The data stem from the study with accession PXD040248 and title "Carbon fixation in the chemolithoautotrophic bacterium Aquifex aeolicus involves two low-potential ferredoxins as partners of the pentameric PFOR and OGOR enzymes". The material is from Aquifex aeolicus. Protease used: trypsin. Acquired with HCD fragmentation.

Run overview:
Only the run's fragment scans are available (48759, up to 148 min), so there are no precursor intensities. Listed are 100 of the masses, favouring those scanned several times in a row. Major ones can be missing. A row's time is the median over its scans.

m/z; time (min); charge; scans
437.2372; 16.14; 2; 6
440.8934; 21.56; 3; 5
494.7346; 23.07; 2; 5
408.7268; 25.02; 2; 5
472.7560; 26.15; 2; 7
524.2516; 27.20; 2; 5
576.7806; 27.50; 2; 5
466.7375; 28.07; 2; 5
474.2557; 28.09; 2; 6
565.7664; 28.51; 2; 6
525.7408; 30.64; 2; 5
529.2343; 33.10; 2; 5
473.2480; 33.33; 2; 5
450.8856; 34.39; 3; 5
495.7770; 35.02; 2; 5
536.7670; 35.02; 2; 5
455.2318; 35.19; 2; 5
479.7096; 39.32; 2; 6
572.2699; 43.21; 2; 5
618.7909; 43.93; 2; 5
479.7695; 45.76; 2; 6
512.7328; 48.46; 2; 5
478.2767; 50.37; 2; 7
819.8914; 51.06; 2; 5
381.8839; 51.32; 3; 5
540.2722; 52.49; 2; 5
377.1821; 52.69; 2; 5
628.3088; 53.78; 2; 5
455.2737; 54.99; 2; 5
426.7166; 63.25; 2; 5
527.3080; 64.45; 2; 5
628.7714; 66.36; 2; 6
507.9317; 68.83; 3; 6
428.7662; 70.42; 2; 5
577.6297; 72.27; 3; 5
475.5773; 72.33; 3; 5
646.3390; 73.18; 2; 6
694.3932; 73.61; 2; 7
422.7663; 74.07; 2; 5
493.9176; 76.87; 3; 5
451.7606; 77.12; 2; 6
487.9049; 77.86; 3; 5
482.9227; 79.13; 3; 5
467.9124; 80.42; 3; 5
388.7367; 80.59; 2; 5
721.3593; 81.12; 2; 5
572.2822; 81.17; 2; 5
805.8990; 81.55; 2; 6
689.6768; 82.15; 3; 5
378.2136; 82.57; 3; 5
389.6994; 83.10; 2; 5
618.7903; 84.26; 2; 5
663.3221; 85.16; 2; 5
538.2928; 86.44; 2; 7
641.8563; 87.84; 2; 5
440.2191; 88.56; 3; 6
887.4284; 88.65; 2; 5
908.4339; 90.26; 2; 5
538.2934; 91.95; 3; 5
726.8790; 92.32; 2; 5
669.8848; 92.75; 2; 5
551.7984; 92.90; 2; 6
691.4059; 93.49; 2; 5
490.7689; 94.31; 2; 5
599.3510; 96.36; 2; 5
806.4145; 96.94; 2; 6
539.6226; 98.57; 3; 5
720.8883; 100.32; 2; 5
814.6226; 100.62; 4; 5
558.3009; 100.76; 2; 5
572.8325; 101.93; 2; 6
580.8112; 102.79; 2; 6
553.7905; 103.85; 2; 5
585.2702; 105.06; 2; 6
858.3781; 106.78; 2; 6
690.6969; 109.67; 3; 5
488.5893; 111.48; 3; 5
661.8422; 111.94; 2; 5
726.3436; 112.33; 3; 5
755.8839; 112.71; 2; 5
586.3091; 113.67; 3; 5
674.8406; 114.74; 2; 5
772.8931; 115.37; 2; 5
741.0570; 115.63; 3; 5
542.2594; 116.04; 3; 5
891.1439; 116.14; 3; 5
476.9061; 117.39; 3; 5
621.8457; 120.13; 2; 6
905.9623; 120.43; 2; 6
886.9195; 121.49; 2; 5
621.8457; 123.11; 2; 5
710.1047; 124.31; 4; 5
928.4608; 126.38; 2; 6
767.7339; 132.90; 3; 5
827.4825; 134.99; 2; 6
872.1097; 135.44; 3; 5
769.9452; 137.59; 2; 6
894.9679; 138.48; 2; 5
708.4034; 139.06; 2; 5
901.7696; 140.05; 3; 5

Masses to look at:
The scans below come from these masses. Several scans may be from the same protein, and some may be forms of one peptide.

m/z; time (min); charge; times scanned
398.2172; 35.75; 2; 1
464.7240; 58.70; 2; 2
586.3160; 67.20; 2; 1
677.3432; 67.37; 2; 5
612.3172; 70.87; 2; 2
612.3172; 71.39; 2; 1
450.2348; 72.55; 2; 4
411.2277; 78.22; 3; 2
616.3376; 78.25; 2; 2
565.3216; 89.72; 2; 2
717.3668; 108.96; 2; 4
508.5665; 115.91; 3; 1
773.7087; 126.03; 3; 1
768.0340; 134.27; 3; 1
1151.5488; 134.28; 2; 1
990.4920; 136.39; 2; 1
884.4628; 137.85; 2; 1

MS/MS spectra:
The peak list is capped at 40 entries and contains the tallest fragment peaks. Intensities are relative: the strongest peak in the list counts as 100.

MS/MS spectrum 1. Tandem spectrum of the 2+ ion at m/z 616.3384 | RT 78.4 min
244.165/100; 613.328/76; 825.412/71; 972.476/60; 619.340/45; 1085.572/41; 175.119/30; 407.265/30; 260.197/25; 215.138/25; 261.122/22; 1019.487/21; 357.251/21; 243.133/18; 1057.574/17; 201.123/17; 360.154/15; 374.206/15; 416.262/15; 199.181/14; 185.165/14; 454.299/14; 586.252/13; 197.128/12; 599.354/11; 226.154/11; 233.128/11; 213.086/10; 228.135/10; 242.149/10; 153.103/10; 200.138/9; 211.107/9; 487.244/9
Peptide matches:
1) EIVRDPDFLK [99%]
Peaks accounted for: 213.086 internal-DP; 215.138 a2; 243.133 b2; 260.197 y2; 360.154 internal-PDF; 407.265 y3; 613.328 b5; 619.340 y5; 825.412 b7; 972.476 b8; 1085.572 b9

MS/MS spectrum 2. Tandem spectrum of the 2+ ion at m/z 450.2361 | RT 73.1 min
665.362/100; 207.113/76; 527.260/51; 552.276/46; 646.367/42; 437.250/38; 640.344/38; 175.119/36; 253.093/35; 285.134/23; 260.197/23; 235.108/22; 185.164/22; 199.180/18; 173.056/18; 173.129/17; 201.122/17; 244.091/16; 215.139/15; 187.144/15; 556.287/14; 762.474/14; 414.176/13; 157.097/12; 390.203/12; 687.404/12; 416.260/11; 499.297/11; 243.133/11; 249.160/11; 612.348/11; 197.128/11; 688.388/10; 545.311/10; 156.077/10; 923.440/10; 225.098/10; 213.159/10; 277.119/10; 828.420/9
Peptide matches:
1) AYLDYVR [99%]
Peaks accounted for: 175.119 y1; 207.113 a2; 235.108 b2; 437.250 y3; 552.276 y4; 665.362 y5; 828.420 y6
Further peaks fit a co-eluting peptide: HFEIIIK (2+), giving 260.197 y2; 285.134 b2; 414.176 b3; 527.260 b4; 640.344 b5; 762.474 y6

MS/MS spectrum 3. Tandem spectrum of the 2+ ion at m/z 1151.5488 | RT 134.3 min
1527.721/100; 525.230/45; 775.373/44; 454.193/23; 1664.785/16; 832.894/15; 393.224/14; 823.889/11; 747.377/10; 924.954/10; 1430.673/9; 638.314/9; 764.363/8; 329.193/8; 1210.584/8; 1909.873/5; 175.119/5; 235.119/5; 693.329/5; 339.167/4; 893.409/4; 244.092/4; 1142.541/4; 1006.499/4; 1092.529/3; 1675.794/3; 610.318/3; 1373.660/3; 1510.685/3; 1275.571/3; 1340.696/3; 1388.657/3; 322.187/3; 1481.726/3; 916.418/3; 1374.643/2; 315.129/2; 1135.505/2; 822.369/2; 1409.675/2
Peptide matches:
1) (pyro)-QVGADAIHPGYGFLAENADFAR [99%]
Peaks accounted for: 175.119 y1; 235.119 internal-HP; 244.092 internal-EN; 315.129 internal-AEN; 322.187 internal-AIH; 339.167 b4; 393.224 y3; 454.193 b5; 525.230 b6; 610.318 a7; 638.314 b7; 693.329 y6; 747.377 a8; 764.363 y14++; 775.373 b8; 822.369 y7; 823.889 y15-H2O++; 832.894 y15++; 893.409 y8; 924.954 y17++; 1006.499 y9; 1142.541 precursor-H2O++; 1210.584 y11; 1373.660 y12; 1409.675 b14; 1430.673 y13; 1510.685 y14-NH3; 1527.721 y14; 1664.785 y15; 1909.873 b19

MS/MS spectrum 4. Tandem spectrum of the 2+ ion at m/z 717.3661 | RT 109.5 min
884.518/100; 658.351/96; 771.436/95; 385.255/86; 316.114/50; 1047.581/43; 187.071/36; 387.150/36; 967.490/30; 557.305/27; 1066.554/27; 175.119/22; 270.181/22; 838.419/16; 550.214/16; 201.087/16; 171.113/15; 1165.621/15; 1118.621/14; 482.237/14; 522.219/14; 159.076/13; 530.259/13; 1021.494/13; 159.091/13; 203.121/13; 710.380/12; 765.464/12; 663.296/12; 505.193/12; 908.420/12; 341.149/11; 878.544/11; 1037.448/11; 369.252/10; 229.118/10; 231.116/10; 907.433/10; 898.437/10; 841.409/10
Peptide matches:
1) ADEAYLITGDPIR [99%]
Peaks accounted for: 159.076 a2; 175.119 y1; 187.071 b2; 201.087 internal-EA; 316.114 b3; 385.255 y3; 387.150 b4; 522.219 a5; 550.214 b5; 557.305 y5; 658.351 y6; 663.296 b6; 771.436 y7; 884.518 y8; 1047.581 y9; 1118.621 y10

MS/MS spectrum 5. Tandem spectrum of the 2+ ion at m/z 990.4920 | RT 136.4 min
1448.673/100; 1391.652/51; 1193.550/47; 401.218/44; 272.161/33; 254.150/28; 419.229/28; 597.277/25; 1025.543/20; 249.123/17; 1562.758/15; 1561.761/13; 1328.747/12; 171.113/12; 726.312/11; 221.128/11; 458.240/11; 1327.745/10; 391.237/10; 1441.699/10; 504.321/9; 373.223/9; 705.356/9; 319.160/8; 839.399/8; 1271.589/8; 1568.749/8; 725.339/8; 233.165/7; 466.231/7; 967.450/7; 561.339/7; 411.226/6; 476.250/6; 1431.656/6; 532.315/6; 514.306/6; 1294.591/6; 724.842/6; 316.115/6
Peptide matches:
1) GITFIGPTPEQIEMFGDK [99%]
Peaks accounted for: 171.113 b2; 221.128 internal-TF-CO; 249.123 internal-TF; 254.150 b3-H2O; 272.161 b3; 319.160 y3; 391.237 a4; 401.218 b4-H2O; 419.229 b4; 466.231 y4; 504.321 a5; 514.306 b5-H2O; 532.315 b5; 597.277 y5; 724.842 y13++; 725.339 y13++ isotope; 726.312 y6; 839.399 y7; 967.450 y8; 1193.550 y10; 1294.591 y11; 1391.652 y12; 1431.656 y13-NH3; 1448.673 y13; 1561.761 y14; 1562.758 y14 isotope

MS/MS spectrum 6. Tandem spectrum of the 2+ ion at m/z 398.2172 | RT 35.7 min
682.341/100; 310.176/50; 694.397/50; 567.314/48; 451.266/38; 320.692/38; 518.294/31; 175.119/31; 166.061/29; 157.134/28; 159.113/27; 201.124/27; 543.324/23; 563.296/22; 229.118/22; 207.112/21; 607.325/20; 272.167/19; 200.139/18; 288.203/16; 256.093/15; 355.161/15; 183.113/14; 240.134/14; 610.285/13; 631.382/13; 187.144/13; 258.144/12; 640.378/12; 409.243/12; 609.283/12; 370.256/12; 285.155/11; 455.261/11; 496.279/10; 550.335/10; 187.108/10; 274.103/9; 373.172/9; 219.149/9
Peptide matches:
1) IDASVYK [99%]
Peaks accounted for: 201.124 a2; 229.118 b2; 240.134 internal-ASV-H2O; 256.093 internal-DAS-H2O; 258.144 internal-ASV; 274.103 internal-DAS; 310.176 y2; 373.172 internal-DASV; 409.243 y3; 496.279 y4; 567.314 y5; 682.341 y6

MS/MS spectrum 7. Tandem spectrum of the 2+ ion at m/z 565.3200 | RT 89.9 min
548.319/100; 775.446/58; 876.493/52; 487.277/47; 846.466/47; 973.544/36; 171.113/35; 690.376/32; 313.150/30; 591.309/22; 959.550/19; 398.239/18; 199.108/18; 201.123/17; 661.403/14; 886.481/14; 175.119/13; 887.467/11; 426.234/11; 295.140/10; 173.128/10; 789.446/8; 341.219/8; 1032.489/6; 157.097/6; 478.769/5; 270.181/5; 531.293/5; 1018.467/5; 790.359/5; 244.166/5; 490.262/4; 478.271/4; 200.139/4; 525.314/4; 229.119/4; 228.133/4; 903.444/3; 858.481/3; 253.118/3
Peptide matches:
1) GVPTNIPLYR [99%]
Peaks accounted for: 157.097 b2; 171.113 internal-PT-CO; 175.119 y1; 199.108 internal-PT; 200.139 internal-NI-CO; 228.133 internal-NI; 295.140 internal-PTN-H2O; 313.150 internal-PTN; 426.234 internal-PTNI; 478.271 y8-H2O++; 487.277 y8++; 531.293 y4-NH3; 548.319 y4; 661.403 y5; 775.446 y6; 858.481 y7-H2O; 876.493 y7; 973.544 y8

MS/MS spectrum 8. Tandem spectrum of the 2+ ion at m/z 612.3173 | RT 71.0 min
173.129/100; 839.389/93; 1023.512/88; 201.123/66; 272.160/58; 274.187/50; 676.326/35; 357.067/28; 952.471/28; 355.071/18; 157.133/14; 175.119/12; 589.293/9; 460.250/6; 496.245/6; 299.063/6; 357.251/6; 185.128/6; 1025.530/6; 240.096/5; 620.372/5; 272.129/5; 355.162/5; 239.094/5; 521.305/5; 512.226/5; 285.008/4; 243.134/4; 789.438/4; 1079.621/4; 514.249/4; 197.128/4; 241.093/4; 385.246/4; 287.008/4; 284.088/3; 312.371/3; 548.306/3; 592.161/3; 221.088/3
Peptide matches:
1) TVAIYSEADVR [99%]
Peaks accounted for: 157.133 internal-AI-CO; 173.129 a2; 175.119 y1; 185.128 internal-AI; 201.123 b2; 272.160 b3; 274.187 y2; 357.251 a4; 385.246 b4; 460.250 y4; 548.306 b5; 589.293 y5; 676.326 y6; 839.389 y7; 952.471 y8; 1023.512 y9

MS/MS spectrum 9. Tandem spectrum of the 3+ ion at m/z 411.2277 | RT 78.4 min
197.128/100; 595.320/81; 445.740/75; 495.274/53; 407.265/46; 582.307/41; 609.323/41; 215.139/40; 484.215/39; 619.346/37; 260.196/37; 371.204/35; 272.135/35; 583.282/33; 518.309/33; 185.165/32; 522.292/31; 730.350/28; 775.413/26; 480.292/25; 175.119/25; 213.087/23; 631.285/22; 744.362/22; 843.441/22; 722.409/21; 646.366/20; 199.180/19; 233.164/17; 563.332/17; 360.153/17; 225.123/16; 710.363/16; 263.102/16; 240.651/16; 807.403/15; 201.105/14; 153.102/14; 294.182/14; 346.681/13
The same neutral mass as scan 1, at another charge and at about the same time. Recurring here: that scan's y2, y3 and y5.
Peptide matches:
1) EIVRDPDFLK [99%]
Peaks accounted for: 215.139 a2; 225.123 b2-H2O; 240.651 b4-H2O++; 260.196 y2; 360.153 internal-PDF; 371.204 internal-VRD; 407.265 y3; 445.740 y7++; 480.292 b4-H2O; 484.215 internal-RDPD; 495.274 y8++; 522.292 y4; 595.320 b5-H2O; 619.346 y5; 807.403 b7-H2O

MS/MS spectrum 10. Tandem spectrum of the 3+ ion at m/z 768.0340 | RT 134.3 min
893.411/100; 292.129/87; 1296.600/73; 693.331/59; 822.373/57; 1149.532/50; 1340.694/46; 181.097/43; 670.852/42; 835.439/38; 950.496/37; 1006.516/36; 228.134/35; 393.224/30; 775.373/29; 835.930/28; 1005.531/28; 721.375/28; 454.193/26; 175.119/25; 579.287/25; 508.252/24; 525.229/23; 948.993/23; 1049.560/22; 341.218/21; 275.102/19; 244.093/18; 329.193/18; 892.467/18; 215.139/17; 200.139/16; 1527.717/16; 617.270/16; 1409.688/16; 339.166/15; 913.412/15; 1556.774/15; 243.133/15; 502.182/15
Same neutral mass as scan 3, at another charge and at about the same time. The peaks in common include that scan's b8, b14, y1, y3, y6, y7, y8 and y14.
Peptide matches:
1) (pyro)-QVGADAIHPGYGFLAENADFAR [99%]
Peaks accounted for: 175.119 y1; 228.134 internal-VGA; 244.093 internal-EN; 339.166 b4; 393.224 y3; 454.193 b5; 508.252 y4; 525.229 b6; 579.287 y5; 693.331 y6; 775.373 b8; 822.373 y7; 893.411 y8; 1149.532 b12; 1296.600 b13; 1409.688 b14; 1527.717 y14
Further peaks fit a co-eluting peptide: YQINIIDTPGHVDFSVEVVR (3+), giving 292.129 b2; 950.496 y8; 1049.560 y9; 1340.694 y12; 1556.774 y14

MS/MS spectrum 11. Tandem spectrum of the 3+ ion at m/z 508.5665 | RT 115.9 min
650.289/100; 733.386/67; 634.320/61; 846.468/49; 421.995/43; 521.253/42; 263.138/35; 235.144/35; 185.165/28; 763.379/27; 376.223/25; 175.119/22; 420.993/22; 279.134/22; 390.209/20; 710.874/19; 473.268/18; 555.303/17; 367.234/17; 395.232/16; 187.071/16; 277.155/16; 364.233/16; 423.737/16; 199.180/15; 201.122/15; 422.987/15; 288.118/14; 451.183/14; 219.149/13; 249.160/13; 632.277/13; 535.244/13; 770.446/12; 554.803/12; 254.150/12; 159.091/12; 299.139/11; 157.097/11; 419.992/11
Peptide matches:
1) TGEYYFIEMNTR [99%]
Peaks accounted for: 175.119 y1; 288.118 b3; 390.209 y3; 451.183 b4; 521.253 y4; 632.277 y5-H2O; 650.289 y5; 763.379 y6

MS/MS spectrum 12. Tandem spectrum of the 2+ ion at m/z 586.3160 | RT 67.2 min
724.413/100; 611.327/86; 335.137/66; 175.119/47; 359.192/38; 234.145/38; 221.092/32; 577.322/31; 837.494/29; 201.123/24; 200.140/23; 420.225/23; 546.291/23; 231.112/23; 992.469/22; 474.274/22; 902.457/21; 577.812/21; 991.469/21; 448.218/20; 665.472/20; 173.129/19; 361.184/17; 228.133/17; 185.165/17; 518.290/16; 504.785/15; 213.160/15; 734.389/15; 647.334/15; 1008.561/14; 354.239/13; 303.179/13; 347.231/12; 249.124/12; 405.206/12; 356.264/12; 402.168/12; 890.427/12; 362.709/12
Peptide matches:
1) YGNIIHLGER [99%]
Peaks accounted for: 175.119 y1; 200.140 internal-NI-CO; 221.092 b2; 228.133 internal-NI; 335.137 b3; 361.184 y3; 362.709 y6++; 420.225 a4; 448.218 b4; 474.274 y4; 504.785 y9++; 611.327 y5; 724.413 y6; 837.494 y7; 1008.561 y9

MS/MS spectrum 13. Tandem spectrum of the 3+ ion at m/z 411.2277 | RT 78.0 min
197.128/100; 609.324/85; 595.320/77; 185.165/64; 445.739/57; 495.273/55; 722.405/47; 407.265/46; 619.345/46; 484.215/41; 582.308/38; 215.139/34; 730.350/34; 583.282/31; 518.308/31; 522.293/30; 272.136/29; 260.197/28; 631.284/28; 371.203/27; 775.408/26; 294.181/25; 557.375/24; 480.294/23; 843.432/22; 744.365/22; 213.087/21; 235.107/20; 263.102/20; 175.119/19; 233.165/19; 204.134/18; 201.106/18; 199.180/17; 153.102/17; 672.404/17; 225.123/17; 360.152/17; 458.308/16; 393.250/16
Same precursor as scan 9 and at about the same time. Recurring here: that scan's y2, y3, y4, y5, y7++ and y8++.
Peptide matches:
1) EIVRDPDFLK [99%]
Peaks accounted for: 204.134 y3++; 215.139 a2; 225.123 b2-H2O; 260.197 y2; 371.203 internal-VRD; 407.265 y3; 445.739 y7++; 480.294 b4-H2O; 484.215 internal-RDPD; 495.273 y8++; 522.293 y4; 595.320 b5-H2O; 619.345 y5

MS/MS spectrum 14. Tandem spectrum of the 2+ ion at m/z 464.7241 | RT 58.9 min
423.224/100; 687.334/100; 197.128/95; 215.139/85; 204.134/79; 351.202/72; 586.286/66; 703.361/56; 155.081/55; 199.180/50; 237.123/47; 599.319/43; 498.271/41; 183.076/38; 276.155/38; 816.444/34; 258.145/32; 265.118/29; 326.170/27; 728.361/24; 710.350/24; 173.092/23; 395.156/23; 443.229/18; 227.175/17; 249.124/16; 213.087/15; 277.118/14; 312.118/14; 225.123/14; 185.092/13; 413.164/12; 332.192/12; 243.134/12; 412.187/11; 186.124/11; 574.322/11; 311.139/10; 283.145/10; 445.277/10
Peptide matches:
1) EAETFFGK [99%]
Peaks accounted for: 173.092 a2; 183.076 b2-H2O; 186.124 y2-H2O; 204.134 y2; 312.118 b3-H2O; 351.202 y3; 413.164 b4-H2O; 498.271 y4; 599.319 y5; 710.350 y6-H2O; 728.361 y6
Further peaks fit a co-eluting peptide: ILEELNAK (2+), giving 227.175 b2; 332.192 y3; 445.277 y4; 574.322 y5; 703.361 y6; 816.444 y7

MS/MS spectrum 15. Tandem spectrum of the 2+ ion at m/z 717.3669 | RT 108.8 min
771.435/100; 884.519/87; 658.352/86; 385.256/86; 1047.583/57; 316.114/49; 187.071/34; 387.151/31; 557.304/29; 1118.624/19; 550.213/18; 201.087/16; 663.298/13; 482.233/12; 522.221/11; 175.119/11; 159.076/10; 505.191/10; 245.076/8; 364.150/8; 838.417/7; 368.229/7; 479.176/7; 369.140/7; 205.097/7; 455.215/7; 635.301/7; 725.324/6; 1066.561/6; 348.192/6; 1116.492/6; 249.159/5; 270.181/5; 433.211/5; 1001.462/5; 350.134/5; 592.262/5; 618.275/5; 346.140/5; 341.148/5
The same precursor as scan 4. The peaks in common include scan 4's y1, y3, y5, y6, y7, y8, y9 and y10.
Peptide matches:
1) ADEAYLITGDPIR [99%]
Peaks accounted for: 159.076 a2; 175.119 y1; 187.071 b2; 201.087 internal-EA; 245.076 internal-DE; 316.114 b3; 346.140 internal-EAY-H2O; 348.192 internal-AYL; 364.150 internal-EAY; 368.229 y3-NH3; 369.140 b4-H2O; 385.256 y3; 387.151 b4; 479.176 internal-DEAY; 522.221 a5; 550.213 b5; 557.304 y5; 635.301 a6; 658.352 y6; 663.298 b6; 771.435 y7; 884.519 y8; 1047.583 y9; 1118.624 y10

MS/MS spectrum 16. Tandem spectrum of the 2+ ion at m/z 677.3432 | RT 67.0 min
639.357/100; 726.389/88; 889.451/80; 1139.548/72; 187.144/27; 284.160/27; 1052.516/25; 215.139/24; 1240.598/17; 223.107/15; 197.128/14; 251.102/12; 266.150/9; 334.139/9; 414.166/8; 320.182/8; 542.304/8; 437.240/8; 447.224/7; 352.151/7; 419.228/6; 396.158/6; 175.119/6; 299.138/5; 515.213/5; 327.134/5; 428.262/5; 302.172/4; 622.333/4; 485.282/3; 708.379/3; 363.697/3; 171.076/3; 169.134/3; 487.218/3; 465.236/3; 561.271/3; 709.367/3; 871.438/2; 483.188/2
Peptide matches:
1) ITSYYSPGGPGVR [99%]
Peaks accounted for: 175.119 y1; 187.144 a2; 197.128 b2-H2O; 215.139 b2; 223.107 internal-SY-CO; 251.102 internal-SY; 284.160 b3-H2O; 299.138 internal-YY-CO; 302.172 b3; 320.182 y7++; 327.134 internal-YY; 334.139 internal-TSY-H2O; 352.151 internal-TSY; 363.697 y8++; 396.158 internal-SYY-H2O; 414.166 internal-SYY; 428.262 y4; 437.240 a4; 447.224 b4-H2O; 465.236 b4; 485.282 y5; 515.213 internal-TSYY; 542.304 y6; 561.271 y11-H2O++; 622.333 y7-NH3; 639.357 y7; 708.379 y8-H2O; 709.367 y8-NH3; 726.389 y8; 871.438 y9-H2O; 889.451 y9; 1052.516 y10; 1139.548 y11; 1240.598 y12

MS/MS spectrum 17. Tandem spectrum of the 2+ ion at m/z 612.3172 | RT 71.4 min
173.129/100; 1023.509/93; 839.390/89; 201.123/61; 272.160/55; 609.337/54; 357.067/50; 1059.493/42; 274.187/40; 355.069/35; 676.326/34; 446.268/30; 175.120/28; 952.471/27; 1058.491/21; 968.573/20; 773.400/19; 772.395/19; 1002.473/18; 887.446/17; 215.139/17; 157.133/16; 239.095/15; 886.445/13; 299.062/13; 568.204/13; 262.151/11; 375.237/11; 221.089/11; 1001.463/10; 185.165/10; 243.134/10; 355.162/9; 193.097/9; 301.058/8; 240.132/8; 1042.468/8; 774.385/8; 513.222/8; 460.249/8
The same precursor as scan 8 and at about the same time. Shared peaks include scan 8's b3, y1, y2, y4, y6, y7, y8 and y9.
Peptide matches:
1) TVAIYSEADVR [99%]
Peaks accounted for: 173.129 a2; 175.120 y1; 201.123 b2; 272.160 b3; 274.187 y2; 460.249 y4; 676.326 y6; 839.390 y7; 952.471 y8; 1023.509 y9
Further peaks fit a co-eluting peptide: YGDNYYALSR (2+), giving 262.151 y2; 375.237 y3; 609.337 y5; 772.395 y6; 886.445 y7; 1001.463 y8; 1058.491 y9

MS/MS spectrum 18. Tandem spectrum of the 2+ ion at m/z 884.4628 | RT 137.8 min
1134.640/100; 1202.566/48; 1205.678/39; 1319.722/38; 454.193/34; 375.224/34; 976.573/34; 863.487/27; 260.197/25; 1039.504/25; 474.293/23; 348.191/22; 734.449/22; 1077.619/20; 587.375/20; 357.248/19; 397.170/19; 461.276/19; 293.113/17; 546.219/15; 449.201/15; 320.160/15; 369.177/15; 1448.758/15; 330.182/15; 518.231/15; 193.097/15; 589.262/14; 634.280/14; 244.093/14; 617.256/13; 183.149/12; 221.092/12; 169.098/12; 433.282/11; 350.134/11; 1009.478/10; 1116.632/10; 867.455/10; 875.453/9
Peptide matches:
1) VGYENAGTLEFLVDLK [99%]
Peaks accounted for: 193.097 internal-GY-CO; 221.092 internal-GY; 244.093 internal-EN; 260.197 y2; 293.113 internal-YE; 320.160 b3; 350.134 internal-GYE; 375.224 y3; 449.201 b4; 474.293 y4; 546.219 b5-NH3; 587.375 y5; 617.256 b6-NH3; 634.280 b6; 734.449 y6; 863.487 y7; 875.453 precursor-H2O++; 976.573 y8; 1077.619 y9; 1116.632 y10-H2O; 1134.640 y10; 1205.678 y11; 1319.722 y12; 1448.758 y13

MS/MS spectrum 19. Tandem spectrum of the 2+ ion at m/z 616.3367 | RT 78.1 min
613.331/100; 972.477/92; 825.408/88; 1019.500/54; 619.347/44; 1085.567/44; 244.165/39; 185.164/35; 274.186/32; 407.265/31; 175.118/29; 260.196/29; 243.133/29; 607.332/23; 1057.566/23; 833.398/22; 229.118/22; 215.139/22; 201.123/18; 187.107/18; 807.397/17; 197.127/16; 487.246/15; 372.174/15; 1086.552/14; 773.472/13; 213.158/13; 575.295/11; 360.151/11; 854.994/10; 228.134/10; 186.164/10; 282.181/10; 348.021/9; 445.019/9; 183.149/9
Same neutral mass as scan 9, at another charge and at about the same time. The peaks in common include scan 9's y2, y3 and y5.
Peptide matches:
1) EIVRDPDFLK [99%]
Peaks accounted for: 185.164 internal-IV-CO; 213.158 internal-IV; 215.139 a2; 243.133 b2; 260.196 y2; 407.265 y3; 607.332 precursor-H2O++; 613.331 b5; 619.347 y5; 807.397 b7-H2O; 825.408 b7; 972.477 b8; 1057.566 a9; 1085.567 b9

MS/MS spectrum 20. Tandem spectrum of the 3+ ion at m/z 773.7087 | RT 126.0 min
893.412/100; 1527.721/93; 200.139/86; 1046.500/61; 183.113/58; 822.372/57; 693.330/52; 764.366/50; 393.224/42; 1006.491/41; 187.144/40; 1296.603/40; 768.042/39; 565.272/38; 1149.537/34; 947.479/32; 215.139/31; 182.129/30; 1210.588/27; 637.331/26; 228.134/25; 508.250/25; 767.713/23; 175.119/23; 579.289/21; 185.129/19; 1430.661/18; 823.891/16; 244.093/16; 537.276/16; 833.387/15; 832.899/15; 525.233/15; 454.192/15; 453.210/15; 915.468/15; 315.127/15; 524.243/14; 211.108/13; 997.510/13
Compared with scan 3, the neutral mass is about 17.02 Da heavier. Shared peaks include that scan's y7, y8, y9, y11, y13, y14, y14++ and y15++.
Peptide matches:
1) QVGADAIHPGYGFLAENADFAR [99%]
Peaks accounted for: 175.119 y1; 185.129 internal-AI; 200.139 a2; 211.108 b2-NH3; 228.134 b2; 244.093 internal-EN; 315.127 internal-AEN; 393.224 y3; 453.210 b5-H2O; 454.192 b5-NH3; 508.250 y4; 524.243 b6-H2O; 525.233 b6-NH3; 579.289 y5; 637.331 b7-H2O; 693.330 y6; 764.366 y14++; 767.713 precursor-H2O+++; 768.042 precursor-NH3+++; 822.372 y7; 823.891 y15-H2O++; 832.899 y15++; 893.412 y8; 1006.491 y9; 1046.500 y20++; 1149.537 b12-NH3; 1210.588 y11; 1296.603 b13-NH3; 1430.661 y13; 1527.721 y14

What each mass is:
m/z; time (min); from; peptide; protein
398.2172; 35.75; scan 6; IDASVYK; accC2
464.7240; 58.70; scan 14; EAETFFGK; accC2
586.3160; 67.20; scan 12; YGNIIHLGER; accC2
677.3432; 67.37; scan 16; ITSYYSPGGPGVR; accC2
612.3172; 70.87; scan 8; TVAIYSEADVR; accC2
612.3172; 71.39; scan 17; TVAIYSEADVR; accC2
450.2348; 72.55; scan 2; AYLDYVR; accC2
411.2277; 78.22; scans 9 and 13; EIVRDPDFLK; accC2
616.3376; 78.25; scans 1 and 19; EIVRDPDFLK; accC2
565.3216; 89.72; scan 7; GVPTNIPLYR; accC2
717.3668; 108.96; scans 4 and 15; ADEAYLITGDPIR; accC2
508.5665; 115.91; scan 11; TGEYYFIEMNTR; accC2
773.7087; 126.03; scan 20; QVGADAIHPGYGFLAENADFAR; accC2
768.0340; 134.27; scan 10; (pyro)-QVGADAIHPGYGFLAENADFAR; accC2
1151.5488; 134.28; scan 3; (pyro)-QVGADAIHPGYGFLAENADFAR; accC2
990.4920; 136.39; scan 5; GITFIGPTPEQIEMFGDK; accC2
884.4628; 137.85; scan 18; VGYENAGTLEFLVDLK; accC2

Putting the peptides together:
- Scans 1, 2, 3, 4, 5, 6, 7, 8, 9, 10, 11, 12, 13, 14, 15, 16, 17, 18, 19 and 20: 13 peptides of Biotin carboxylase (accC2, O67449). These scans cover residues 28-38, 45-64, 71-92, 98-115, 186-193, 217-226, 265-292, 355-374 and 414-433 of its 477 residues.